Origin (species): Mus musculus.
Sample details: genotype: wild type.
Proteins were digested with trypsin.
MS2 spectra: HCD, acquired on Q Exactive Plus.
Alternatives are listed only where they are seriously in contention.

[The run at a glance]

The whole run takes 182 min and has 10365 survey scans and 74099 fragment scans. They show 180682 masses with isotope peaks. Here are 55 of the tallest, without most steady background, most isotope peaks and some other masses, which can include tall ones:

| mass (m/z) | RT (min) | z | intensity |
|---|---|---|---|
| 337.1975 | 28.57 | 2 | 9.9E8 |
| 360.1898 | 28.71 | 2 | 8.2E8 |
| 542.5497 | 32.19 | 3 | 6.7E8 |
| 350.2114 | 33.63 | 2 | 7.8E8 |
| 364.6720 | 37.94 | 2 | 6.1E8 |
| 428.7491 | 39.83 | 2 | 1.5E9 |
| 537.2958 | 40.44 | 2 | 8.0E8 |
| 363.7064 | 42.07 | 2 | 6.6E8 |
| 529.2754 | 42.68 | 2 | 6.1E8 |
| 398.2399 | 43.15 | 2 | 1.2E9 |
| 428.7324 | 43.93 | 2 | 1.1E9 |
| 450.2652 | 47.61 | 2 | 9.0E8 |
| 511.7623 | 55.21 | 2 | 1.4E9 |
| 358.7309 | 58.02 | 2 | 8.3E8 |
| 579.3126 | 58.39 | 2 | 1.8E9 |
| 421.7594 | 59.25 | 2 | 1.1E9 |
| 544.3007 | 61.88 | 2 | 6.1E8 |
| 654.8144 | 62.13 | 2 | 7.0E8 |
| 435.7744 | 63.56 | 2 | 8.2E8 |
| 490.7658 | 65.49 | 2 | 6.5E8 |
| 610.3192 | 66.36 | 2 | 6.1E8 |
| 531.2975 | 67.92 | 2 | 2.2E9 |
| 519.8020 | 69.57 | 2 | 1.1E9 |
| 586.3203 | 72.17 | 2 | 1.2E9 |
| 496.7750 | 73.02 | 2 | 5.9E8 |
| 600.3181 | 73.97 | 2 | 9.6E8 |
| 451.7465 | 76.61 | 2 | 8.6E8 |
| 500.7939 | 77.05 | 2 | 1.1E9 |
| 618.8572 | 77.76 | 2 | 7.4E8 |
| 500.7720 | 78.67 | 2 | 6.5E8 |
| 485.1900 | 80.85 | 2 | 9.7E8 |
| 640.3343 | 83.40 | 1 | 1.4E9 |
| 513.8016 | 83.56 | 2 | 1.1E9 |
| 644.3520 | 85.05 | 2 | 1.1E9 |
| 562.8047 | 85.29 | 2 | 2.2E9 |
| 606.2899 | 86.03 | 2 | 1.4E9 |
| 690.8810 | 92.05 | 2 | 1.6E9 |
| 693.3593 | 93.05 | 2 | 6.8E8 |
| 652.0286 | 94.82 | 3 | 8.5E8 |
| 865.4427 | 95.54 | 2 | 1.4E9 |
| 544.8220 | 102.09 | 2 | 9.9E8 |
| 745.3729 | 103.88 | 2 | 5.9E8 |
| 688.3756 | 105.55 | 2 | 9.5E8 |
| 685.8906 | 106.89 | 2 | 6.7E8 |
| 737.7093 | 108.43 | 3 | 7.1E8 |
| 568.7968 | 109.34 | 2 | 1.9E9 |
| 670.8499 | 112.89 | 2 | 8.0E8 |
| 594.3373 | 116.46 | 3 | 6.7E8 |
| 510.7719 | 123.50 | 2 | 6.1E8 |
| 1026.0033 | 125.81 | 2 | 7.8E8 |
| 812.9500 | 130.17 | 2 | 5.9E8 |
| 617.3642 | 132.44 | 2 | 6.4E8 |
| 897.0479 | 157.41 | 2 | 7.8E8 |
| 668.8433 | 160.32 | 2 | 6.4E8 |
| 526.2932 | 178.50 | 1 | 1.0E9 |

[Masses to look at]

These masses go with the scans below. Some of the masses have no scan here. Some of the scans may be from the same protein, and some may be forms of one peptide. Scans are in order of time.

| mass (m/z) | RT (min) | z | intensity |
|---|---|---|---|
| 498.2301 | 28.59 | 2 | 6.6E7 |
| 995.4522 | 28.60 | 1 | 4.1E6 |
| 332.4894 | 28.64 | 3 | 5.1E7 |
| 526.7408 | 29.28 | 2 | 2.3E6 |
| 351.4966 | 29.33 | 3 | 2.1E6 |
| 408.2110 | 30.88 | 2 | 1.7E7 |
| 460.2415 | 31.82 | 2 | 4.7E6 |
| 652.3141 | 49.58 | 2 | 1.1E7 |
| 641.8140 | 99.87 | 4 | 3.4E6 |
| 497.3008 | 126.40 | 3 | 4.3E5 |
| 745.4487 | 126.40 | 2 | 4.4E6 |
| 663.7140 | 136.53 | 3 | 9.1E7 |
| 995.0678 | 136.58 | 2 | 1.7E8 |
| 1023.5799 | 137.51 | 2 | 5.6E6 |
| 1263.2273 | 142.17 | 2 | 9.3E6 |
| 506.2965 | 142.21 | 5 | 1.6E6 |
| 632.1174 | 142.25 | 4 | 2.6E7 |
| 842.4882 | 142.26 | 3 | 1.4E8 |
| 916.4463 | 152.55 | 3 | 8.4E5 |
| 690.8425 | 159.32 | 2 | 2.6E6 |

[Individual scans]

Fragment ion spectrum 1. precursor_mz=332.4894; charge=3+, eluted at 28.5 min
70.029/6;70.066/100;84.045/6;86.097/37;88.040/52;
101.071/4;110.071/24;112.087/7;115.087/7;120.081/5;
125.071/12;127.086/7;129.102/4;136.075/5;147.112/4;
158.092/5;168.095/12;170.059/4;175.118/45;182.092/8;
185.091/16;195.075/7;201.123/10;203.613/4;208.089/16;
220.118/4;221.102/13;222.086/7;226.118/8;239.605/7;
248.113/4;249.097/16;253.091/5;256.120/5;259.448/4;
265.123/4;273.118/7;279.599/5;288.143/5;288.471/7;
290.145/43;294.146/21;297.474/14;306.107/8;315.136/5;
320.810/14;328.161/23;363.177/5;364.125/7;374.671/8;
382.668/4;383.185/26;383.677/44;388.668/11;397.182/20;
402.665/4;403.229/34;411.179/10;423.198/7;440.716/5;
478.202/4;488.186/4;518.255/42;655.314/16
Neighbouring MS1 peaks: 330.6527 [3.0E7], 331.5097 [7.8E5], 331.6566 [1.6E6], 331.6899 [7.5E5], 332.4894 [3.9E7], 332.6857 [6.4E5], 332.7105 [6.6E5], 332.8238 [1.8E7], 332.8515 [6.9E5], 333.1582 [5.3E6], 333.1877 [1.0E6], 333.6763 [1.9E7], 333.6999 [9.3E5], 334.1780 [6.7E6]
Fragment matches: 70.066 imm. P; 84.045 imm. Q-17; 86.097 imm. L/I; 88.040 a1; 101.071 imm. Q; 110.071 imm. H; 112.087 imm. R-17; 158.092 y1-17; 175.118 y1; 185.091 a2; 195.075 b2-18; 226.118 int. PQ; 239.605 b4^2+; 253.091 int. HD; 273.118 y2-17; 290.145 y2; 294.146 y7^3+; 328.161 y5^2+; 363.177 int. PQH; 383.185 y6-18^2+; 383.677 y6-17^2+; 402.665 b7-17^2+; 403.229 y3; 440.716 y7^2+; 478.202 b4; 518.255 y4; 655.314 y5
Match: DPQHDLDR
Reliability: 0.99
From: Cytochrome b-c1 complex subunit Rieske, mitochondrial (Uqcrfs1, Q9CR68)

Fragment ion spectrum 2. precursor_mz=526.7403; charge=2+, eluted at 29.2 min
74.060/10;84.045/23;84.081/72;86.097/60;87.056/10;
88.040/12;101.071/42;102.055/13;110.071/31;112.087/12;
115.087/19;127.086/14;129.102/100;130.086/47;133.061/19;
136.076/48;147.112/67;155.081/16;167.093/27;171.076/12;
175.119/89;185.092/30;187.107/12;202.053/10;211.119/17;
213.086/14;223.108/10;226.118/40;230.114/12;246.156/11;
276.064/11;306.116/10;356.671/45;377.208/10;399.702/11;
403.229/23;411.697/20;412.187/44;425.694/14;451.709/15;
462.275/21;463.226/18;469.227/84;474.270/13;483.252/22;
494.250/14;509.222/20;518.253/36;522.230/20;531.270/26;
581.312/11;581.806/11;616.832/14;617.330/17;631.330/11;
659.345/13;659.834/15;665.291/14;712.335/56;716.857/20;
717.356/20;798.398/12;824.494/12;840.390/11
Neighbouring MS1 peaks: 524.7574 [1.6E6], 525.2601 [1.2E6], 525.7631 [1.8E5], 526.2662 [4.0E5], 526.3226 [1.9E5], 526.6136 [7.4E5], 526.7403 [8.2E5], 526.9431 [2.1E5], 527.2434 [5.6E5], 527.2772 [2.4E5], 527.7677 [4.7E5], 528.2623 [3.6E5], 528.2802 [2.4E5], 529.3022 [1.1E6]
Against scan 1, the neutral mass is about 57.02 Da heavier. The peaks in common include scan 1's y1, y3 and y4. Shifted by that mass, divided by the ion's charge: scan 1's y5 to 712.335, y5^2+ to 356.671, y7^2+ to 469.227.
Fragment matches: 84.045 imm. Q-17; 86.097 imm. L/I; 88.040 a1; 101.071 imm. Q; 110.071 imm. H; 112.087 imm. R-17; 175.119 y1; 185.092 a2; 213.086 b2; 356.671 y5^2+; 403.229 y3; 411.697 y6-18^2+; 412.187 y6-17^2+; 469.227 y7^2+; 518.253 y4; 712.335 y5; 840.390 y6
Match: DPQH[+57.0215]DLDR
Reliability: 0.90
From: Cytochrome b-c1 complex subunit Rieske, mitochondrial (Uqcrfs1, Q9CR68)

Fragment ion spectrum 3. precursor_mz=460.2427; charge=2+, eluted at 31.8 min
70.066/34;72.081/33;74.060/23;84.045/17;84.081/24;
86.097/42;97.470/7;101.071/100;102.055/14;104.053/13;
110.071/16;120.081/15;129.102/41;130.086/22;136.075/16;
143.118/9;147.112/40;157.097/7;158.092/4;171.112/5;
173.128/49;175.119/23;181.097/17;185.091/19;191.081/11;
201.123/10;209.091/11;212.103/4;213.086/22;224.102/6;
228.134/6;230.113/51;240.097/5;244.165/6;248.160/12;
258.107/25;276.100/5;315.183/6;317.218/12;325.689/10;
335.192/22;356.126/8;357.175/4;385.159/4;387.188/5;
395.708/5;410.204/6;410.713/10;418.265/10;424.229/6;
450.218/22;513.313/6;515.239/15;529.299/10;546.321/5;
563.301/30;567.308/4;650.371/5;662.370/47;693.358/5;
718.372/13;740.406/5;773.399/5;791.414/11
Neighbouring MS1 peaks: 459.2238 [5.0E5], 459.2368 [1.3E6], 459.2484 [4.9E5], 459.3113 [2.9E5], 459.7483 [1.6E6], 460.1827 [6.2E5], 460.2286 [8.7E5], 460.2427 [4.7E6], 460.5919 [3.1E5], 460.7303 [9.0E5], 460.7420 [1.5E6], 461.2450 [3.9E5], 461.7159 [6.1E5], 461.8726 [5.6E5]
Fragment matches: 72.081 imm. V; 74.060 imm. T; 84.045 imm. E-18; 84.081 imm. K-17; 86.097 imm. L/I; 101.071 a1; 102.055 imm. E; 129.102 y1-18; 130.086 y1-17; 147.112 y1; 230.113 a2; 240.097 b2-18; 248.160 y2; 258.107 b2; 335.192 y3; 357.175 b3; 450.218 y4; 563.301 y5; 662.370 y6; 773.399 y7-18; 791.414 y7
Match: [+57.0215]-AEVLDSTK
Reliability: 0.85
From: Cytochrome b-c1 complex subunit Rieske, mitochondrial (Uqcrfs1, Q9CR68)

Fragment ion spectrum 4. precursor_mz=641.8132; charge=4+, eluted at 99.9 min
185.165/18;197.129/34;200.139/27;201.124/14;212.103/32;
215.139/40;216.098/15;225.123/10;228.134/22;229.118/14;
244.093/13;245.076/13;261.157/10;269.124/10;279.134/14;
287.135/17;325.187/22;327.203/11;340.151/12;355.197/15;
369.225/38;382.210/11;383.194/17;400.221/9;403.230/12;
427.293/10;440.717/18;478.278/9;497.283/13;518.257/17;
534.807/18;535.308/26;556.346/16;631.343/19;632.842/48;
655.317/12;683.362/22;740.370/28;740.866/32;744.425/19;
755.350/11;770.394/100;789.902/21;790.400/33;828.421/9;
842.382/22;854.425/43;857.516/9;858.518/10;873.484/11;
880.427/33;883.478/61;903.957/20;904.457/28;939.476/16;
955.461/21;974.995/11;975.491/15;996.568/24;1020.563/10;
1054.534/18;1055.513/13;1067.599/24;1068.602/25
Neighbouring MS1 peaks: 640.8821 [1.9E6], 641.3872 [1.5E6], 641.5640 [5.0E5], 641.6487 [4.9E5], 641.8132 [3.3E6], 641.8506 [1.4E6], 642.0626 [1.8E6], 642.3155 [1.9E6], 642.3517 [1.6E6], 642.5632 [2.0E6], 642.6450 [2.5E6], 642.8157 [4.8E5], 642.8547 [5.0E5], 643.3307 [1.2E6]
Fragment matches: 215.139 a2; 225.123 b2-18; 340.151 b3-18; 403.230 y3; 440.717 y7^2+; 518.257 y4; 655.317 y5; 740.370 y12^2+; 740.866 y12^2+ 13C; 789.902 y13^2+; 790.400 y13^2+ 13C; 854.425 y14^2+; 880.427 y7; 903.957 y15^2+; 904.457 y15^2+ 13C; 939.476 y16^2+; 955.461 b17^2+; 974.995 y17^2+; 975.491 y17^2+ 13C
Match: EIDQ[+0.9840]EAAVEVSQLRDPQHDLDR
Reliability: 0.25
Competing matches: EIDQEAAVEVSQLRDPQHDLDR selected as M+1 (prob. 0.15)
From: Cytochrome b-c1 complex subunit Rieske, mitochondrial (Uqcrfs1, Q9CR68), if the peptide is right

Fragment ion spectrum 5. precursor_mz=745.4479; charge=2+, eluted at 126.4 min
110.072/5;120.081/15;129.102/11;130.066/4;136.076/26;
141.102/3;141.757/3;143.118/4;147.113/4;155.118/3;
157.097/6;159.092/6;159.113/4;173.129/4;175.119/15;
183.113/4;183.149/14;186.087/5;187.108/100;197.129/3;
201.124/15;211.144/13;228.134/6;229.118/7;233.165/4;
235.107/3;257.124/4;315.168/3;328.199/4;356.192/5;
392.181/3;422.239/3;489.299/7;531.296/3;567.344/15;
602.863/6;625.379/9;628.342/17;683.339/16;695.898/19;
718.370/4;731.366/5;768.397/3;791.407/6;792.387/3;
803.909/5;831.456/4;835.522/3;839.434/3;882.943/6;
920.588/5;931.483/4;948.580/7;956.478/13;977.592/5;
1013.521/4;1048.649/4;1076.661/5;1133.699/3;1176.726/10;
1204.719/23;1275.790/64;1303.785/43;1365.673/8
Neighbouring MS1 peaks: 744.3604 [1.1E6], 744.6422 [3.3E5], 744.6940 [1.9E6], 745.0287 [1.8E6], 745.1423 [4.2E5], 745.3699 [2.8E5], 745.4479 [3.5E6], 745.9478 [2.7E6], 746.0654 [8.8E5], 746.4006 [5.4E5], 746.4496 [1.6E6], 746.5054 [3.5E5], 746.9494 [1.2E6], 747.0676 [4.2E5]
Fragment matches: 129.102 a2; 157.097 b2; 187.108 y2; 228.134 b3; 257.124 int. QGA; 328.199 a5; 356.192 b5; 567.344 b12^2+; 602.863 b13^2+; 625.379 b7; 835.522 b9; 1076.661 b11; 1176.726 a13; 1204.719 b13; 1275.790 a14; 1303.785 b14
Match: GVAGALRPLLQGAVPA
Reliability: 0.99
From: Cytochrome b-c1 complex subunit Rieske, mitochondrial (Uqcrfs1, Q9CR68)

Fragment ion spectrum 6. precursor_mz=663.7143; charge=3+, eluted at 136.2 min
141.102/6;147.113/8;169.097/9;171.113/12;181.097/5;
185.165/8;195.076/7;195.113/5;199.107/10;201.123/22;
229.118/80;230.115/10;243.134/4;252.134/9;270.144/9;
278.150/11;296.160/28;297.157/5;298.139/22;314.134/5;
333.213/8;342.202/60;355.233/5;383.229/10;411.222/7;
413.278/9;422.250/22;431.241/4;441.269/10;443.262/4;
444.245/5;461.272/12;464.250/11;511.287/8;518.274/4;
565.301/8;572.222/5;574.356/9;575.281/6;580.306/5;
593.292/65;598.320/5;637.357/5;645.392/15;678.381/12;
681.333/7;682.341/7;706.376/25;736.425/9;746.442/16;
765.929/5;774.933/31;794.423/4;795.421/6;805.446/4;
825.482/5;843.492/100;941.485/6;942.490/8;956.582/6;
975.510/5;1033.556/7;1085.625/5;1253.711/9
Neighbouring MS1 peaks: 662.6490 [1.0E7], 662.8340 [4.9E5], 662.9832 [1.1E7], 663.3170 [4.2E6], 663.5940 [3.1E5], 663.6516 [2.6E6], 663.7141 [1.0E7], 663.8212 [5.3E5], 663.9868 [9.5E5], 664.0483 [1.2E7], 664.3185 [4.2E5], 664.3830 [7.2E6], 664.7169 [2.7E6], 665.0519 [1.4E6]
Fragment matches: 141.102 int. PA-28; 147.113 y1; 169.097 int. PA; 171.113 int. PT-28; 181.097 int. PT-18; 195.113 int. PP; 199.107 int. PT; 201.123 a2; 229.118 b2; 243.134 int. EL; 252.134 int. TPA-18; 270.144 int. TPA; 278.150 int. PPT-18; 296.160 int. PPT; 298.139 int. PAE; 333.213 y3; 342.202 b3; 383.229 int. IPTA; 411.222 int. PAEI; 413.278 a4; 422.250 y8^2+; 441.269 b4; 443.262 y4-18; 444.245 y4-17; 461.272 y4; 464.250 int. PPTPA; 511.287 int. PTAIQ; 574.356 y5; 593.292 int. PPTPAE; 598.320 int. PTAIQS; 645.392 y6; 736.425 b7; 746.442 y7; 765.929 y15-18^2+; 774.933 y15^2+; 825.482 y8-18; 843.492 y8; 956.582 y9; 1033.556 b10; 1085.625 y10; 1253.711 y12
Match: VELVPPTPAEIPTAIQSVK
Reliability: 0.99
From: ATP synthase F(0) complex subunit g, mitochondrial (Atp5mg, Q9CPQ8)
Likely also present: TQPTDEEMLFIYSHFK, charge 3, m/z 662.65; its peaks: 230.115 b2; 431.241 y3; 518.274 y4; 681.333 y5; 794.423 y6; 941.485 y7

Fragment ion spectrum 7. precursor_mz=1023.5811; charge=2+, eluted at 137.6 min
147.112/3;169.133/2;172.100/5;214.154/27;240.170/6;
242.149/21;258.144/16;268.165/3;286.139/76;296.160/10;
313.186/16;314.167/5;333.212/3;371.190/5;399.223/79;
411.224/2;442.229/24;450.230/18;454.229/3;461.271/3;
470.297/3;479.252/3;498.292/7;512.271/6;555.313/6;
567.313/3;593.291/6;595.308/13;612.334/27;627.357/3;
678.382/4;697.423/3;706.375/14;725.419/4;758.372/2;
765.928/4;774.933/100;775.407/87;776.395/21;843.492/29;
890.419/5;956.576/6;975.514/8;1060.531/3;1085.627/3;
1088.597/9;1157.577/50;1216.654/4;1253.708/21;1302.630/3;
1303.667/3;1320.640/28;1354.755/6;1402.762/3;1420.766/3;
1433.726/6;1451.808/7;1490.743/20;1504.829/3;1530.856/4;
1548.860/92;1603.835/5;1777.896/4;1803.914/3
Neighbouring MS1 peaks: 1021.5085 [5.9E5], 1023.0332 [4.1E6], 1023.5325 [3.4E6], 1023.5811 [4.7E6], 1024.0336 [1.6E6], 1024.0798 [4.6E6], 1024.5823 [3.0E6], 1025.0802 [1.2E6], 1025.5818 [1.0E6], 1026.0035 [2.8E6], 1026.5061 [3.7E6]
Against scan 6, the neutral mass is about 57.03 Da heavier. The peaks in common include scan 6's y1, y3, y4, y8, y9, y10, y12 and y15^2+. Moved by the same mass: that scan's b2 to 286.139, b3 to 399.223, b4 to 498.292.
Fragment matches: 147.112 y1; 214.154 int. IQ-28; 242.149 int. IQ; 258.144 a2; 286.139 b2; 296.160 int. PPT; 313.186 int. AIQ; 333.212 y3; 399.223 b3; 411.224 int. PAEI; 461.271 y4; 470.297 a4; 498.292 b4; 593.291 int. PPTPAE; 627.357 y12^2+; 765.928 y15-18^2+; 774.933 y15^2+; 843.492 y8; 956.576 y9; 1085.627 y10; 1253.708 y12; 1354.755 y13; 1451.808 y14; 1530.856 y15-18; 1548.860 y15
Match: [+57.0215]-VELVPPTPAEIPTAIQSVK
Reliability: 0.70
From: ATP synthase F(0) complex subunit g, mitochondrial (Atp5mg, Q9CPQ8), if the peptide is right

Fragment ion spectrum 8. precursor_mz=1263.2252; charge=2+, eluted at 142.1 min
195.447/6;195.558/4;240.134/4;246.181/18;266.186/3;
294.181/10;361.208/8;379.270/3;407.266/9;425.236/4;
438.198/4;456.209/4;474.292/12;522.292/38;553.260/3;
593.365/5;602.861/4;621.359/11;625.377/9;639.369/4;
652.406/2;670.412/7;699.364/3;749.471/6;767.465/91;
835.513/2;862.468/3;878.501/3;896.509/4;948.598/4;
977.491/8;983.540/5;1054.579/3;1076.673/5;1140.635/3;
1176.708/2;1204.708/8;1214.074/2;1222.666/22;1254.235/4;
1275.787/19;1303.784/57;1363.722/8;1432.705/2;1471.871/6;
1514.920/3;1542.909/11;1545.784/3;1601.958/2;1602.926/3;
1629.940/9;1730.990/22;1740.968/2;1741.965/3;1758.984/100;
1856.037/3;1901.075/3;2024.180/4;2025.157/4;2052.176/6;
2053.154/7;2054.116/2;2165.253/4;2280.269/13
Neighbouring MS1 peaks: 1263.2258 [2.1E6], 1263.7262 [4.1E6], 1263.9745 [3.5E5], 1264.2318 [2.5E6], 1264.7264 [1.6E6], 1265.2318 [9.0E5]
Relative to scan 5, the neutral mass is about 1035.55 Da heavier. Recurring here: scan 5's b7, b9, b13, b13^2+ and b14. Shifted by that mass: scan 5's y2 to 1222.666 (y12 here).
Fragment matches: 240.134 int. PAA; 246.181 y2; 294.181 int. PPV; 361.208 y3; 407.266 int. PPVL; 425.236 int. PVLD; 456.209 int. PAASE; 474.292 y4; 522.292 int. PPVLD; 553.260 int. PAASEP; 602.861 b13^2+; 621.359 int. PPVLDV; 625.377 b7; 670.412 y6; 767.465 y7; 835.513 b9; 878.501 y8-18; 896.509 y8; 948.598 b10; 983.540 y9; 1054.579 y10; 1140.635 b24^2+; 1204.708 b13; 1222.666 y12; 1275.787 a14; 1303.784 b14; 1471.871 b16; 1514.920 a17; 1542.909 b17; 1629.940 b18; 1730.990 a19; 1740.968 b19-18; 1741.965 b19-17; 1758.984 b19; 1856.037 b20; 1901.075 y19; 2165.253 b23; 2280.269 b24
Match: GVAGALRPLLQGAVPAASEPPVLDVK
Reliability: 0.99
From: Cytochrome b-c1 complex subunit Rieske, mitochondrial (Uqcrfs1, Q9CR68)

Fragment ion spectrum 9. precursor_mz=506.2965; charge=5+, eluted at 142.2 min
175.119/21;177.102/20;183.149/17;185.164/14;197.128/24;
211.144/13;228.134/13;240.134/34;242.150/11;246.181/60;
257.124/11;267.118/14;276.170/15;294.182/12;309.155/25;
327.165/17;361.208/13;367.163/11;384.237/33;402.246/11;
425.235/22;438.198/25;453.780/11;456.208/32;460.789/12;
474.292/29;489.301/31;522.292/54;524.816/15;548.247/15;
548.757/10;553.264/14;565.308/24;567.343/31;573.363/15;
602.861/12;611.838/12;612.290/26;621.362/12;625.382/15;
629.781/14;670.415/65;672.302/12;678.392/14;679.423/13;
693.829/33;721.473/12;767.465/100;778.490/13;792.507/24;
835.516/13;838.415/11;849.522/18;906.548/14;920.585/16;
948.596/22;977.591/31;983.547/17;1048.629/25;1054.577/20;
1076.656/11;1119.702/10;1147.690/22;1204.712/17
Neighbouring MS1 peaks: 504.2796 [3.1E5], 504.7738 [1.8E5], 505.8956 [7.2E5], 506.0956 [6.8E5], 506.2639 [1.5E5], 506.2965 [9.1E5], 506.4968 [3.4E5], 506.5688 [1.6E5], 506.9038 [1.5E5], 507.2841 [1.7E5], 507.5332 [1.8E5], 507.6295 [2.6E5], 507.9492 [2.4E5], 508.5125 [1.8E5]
Fragment matches: 228.134 b3; 240.134 int. PAA; 242.150 int. GAL; 246.181 y2; 257.124 int. QGA; 294.182 int. PPV; 327.165 int. PAAS; 361.208 y3; 384.237 y7^2+; 456.208 int. PAASE; 474.292 y4; 522.292 int. PPVLD; 553.264 int. PAASEP; 567.343 b12^2+; 573.363 y5; 602.861 b13^2+; 611.838 y12^2+; 621.362 int. PPVLDV; 625.382 b7; 670.415 y6; 767.465 y7; 835.516 b9; 948.596 b10; 983.547 y9; 1054.577 y10; 1076.656 b11; 1204.712 b13
Match: GVAGALRPLLQGAVPAASEPPVLDVK selected as M+2
Reliability: 0.99
From: Cytochrome b-c1 complex subunit Rieske, mitochondrial (Uqcrfs1, Q9CR68)

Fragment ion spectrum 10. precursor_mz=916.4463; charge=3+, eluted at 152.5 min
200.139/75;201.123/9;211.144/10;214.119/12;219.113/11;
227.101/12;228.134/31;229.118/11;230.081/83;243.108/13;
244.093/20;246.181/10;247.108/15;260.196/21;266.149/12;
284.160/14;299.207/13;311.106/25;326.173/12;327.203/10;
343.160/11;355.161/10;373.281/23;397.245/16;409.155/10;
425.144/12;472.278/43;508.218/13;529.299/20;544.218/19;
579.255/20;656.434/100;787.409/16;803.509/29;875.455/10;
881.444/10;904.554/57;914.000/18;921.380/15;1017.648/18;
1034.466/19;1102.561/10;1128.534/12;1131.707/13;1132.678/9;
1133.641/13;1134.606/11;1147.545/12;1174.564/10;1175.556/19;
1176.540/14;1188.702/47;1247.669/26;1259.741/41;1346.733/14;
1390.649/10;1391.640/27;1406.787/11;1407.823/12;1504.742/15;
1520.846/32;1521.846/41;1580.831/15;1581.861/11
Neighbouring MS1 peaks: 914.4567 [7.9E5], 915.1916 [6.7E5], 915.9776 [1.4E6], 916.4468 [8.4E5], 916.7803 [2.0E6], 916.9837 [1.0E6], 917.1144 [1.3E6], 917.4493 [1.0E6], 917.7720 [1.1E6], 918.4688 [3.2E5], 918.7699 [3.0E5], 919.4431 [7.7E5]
Fragment matches: 200.139 a2; 228.134 b2; 246.181 y2; 343.160 b3; 472.278 y4; 1247.669 y10; 1346.733 y11; 1580.831 y13
Match: NIDQSEFEGFSFVNSEFLK[+57.0215]PEVK
Reliability: 0.30
Competing matches: NIDQSEFEGFSFVNSE[+57.0215]FLKPEVK (prob. 0.05)
From: Isoform Beta-II of Protein kinase C beta type (Prkcb, P68404-2), if the peptide is right

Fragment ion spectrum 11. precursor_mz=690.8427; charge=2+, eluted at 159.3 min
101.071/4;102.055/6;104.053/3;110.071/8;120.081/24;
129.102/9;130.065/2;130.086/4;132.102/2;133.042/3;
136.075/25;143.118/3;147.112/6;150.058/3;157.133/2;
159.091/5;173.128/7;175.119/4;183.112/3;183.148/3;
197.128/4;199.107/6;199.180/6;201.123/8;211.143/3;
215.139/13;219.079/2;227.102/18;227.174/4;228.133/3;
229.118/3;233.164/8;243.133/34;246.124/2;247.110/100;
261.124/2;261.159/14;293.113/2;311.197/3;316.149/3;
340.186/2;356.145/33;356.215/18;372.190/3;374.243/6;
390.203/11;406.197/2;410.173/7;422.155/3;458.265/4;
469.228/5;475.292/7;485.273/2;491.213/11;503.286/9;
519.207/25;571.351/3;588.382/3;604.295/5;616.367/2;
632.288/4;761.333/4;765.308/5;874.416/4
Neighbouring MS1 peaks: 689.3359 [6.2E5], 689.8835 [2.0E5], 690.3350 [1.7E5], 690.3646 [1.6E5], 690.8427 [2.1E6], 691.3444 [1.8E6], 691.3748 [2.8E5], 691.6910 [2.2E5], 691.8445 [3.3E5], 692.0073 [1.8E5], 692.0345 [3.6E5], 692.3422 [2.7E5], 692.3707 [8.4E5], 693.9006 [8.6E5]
Fragment matches: 102.055 imm. E; 104.053 imm. M; 120.081 imm. F; 136.075 imm. Y; 150.058 y1; 183.148 int. LP-28; 199.107 int. PE-28; 211.143 int. LP; 215.139 a2; 227.102 int. PE; 233.164 int. LF-28; 243.133 b2; 247.110 y2; 261.124 int. YP; 261.159 int. LF; 293.113 int. EY; 340.186 int. LPE; 356.145 int. PEE; 356.215 b3; 372.190 int. ELF-18; 374.243 int. LFL; 390.203 int. ELF; 410.173 y3; 422.155 int. EEY; 469.228 int. LPEE; 475.292 a4; 485.273 b4-18; 503.286 b4; 519.207 int. PEEY; 616.367 b5; 765.308 y6
Match: LELFLPEEYPM
Reliability: 0.99
From: Ubiquitin-conjugating enzyme E2 N (Ube2n, P61089)

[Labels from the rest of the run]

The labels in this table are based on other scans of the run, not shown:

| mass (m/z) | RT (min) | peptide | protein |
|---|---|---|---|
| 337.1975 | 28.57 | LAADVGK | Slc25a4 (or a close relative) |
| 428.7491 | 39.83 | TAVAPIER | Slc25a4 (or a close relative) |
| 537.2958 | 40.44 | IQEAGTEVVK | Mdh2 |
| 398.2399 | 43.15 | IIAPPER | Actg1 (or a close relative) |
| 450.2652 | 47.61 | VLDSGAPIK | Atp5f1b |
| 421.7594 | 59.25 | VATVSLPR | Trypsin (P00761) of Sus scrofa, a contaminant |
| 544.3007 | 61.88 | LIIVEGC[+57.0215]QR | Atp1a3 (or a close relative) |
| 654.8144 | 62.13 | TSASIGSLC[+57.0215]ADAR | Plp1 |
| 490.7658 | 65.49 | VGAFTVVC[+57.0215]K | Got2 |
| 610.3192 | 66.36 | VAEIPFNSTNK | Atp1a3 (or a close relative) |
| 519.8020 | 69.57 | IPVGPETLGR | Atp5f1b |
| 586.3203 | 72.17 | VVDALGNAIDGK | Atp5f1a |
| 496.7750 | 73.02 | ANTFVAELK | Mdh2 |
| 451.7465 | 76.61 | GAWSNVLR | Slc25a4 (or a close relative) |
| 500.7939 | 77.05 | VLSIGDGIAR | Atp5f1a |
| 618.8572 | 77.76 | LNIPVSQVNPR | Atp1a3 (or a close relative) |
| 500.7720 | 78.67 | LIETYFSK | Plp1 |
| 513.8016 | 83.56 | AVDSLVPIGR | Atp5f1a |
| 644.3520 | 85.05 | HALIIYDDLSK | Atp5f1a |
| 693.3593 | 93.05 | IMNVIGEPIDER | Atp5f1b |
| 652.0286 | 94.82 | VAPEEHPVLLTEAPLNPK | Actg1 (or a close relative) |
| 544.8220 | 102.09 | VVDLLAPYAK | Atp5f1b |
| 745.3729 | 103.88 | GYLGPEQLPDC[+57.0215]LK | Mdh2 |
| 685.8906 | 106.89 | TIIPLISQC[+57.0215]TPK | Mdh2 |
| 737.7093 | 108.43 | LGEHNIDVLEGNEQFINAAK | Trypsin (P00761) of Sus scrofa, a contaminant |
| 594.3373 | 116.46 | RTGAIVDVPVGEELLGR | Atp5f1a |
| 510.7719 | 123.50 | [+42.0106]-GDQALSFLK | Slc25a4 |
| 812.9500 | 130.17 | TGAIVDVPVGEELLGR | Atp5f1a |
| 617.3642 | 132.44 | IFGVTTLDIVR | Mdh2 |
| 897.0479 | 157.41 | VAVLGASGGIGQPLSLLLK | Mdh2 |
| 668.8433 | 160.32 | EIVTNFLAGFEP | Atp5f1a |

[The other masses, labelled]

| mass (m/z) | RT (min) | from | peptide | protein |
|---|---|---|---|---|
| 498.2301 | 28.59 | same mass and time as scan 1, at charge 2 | DPQHDLDR | Uqcrfs1 |
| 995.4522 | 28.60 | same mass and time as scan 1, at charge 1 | DPQHDLDR | Uqcrfs1 |
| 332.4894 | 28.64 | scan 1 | DPQHDLDR | Uqcrfs1 |
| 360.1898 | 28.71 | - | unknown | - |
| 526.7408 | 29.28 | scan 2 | DPQH[+57.0215]DLDR | Uqcrfs1 |
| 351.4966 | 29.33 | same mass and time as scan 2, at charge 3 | DPQH[+57.0215]DLDR | Uqcrfs1 |
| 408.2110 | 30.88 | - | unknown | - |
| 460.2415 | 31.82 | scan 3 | [+57.0215]-AEVLDSTK | Uqcrfs1 |
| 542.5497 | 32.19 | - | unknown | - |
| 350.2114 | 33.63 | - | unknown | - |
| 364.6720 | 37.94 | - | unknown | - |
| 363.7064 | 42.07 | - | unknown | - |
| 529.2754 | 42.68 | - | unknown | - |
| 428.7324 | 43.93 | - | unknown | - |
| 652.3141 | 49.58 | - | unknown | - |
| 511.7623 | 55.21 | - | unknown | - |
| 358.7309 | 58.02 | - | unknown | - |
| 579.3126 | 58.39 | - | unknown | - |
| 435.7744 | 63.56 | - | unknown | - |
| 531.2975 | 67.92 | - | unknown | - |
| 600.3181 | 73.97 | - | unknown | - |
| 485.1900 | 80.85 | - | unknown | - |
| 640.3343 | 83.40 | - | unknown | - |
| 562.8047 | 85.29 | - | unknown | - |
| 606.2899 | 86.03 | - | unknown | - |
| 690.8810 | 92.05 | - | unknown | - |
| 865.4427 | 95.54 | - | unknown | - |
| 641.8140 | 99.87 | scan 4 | EIDQ[+0.9840]EAAVEVSQLRDPQHDLDR (only a guess) | Uqcrfs1, if the peptide is right |
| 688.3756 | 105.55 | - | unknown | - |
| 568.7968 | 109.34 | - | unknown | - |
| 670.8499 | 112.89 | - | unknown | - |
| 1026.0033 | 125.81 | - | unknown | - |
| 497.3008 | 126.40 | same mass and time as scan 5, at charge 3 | GVAGALRPLLQGAVPA | Uqcrfs1 |
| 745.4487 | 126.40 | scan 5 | GVAGALRPLLQGAVPA | Uqcrfs1 |
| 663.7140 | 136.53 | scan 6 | VELVPPTPAEIPTAIQSVK | Atp5mg |
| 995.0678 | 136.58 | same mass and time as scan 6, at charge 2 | VELVPPTPAEIPTAIQSVK | Atp5mg |
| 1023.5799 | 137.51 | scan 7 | [+57.0215]-VELVPPTPAEIPTAIQSVK (uncertain) | Atp5mg, if the peptide is right |
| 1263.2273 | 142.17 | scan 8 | GVAGALRPLLQGAVPAASEPPVLDVK | Uqcrfs1 |
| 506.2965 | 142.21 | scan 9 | GVAGALRPLLQGAVPAASEPPVLDVK selected as M+2 | Uqcrfs1 |
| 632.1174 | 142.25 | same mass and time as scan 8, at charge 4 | GVAGALRPLLQGAVPAASEPPVLDVK | Uqcrfs1 |
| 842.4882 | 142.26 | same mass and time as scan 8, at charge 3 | GVAGALRPLLQGAVPAASEPPVLDVK | Uqcrfs1 |
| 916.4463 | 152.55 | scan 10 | NIDQSEFEGFSFVNSEFLK[+57.0215]PEVK (only a guess) | Prkcb, if the peptide is right |
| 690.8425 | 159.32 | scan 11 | LELFLPEEYPM | Ube2n |
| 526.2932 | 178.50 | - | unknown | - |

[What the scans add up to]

- Scans 1, 2, 3, 5, 8 and 9: 4 peptides of Cytochrome b-c1 complex subunit Rieske, mitochondrial (Uqcrfs1, Q9CR68). These scans cover residues 21-46, 94-101 and 197-204 of its 274 residues. Scan 4 may belong here too.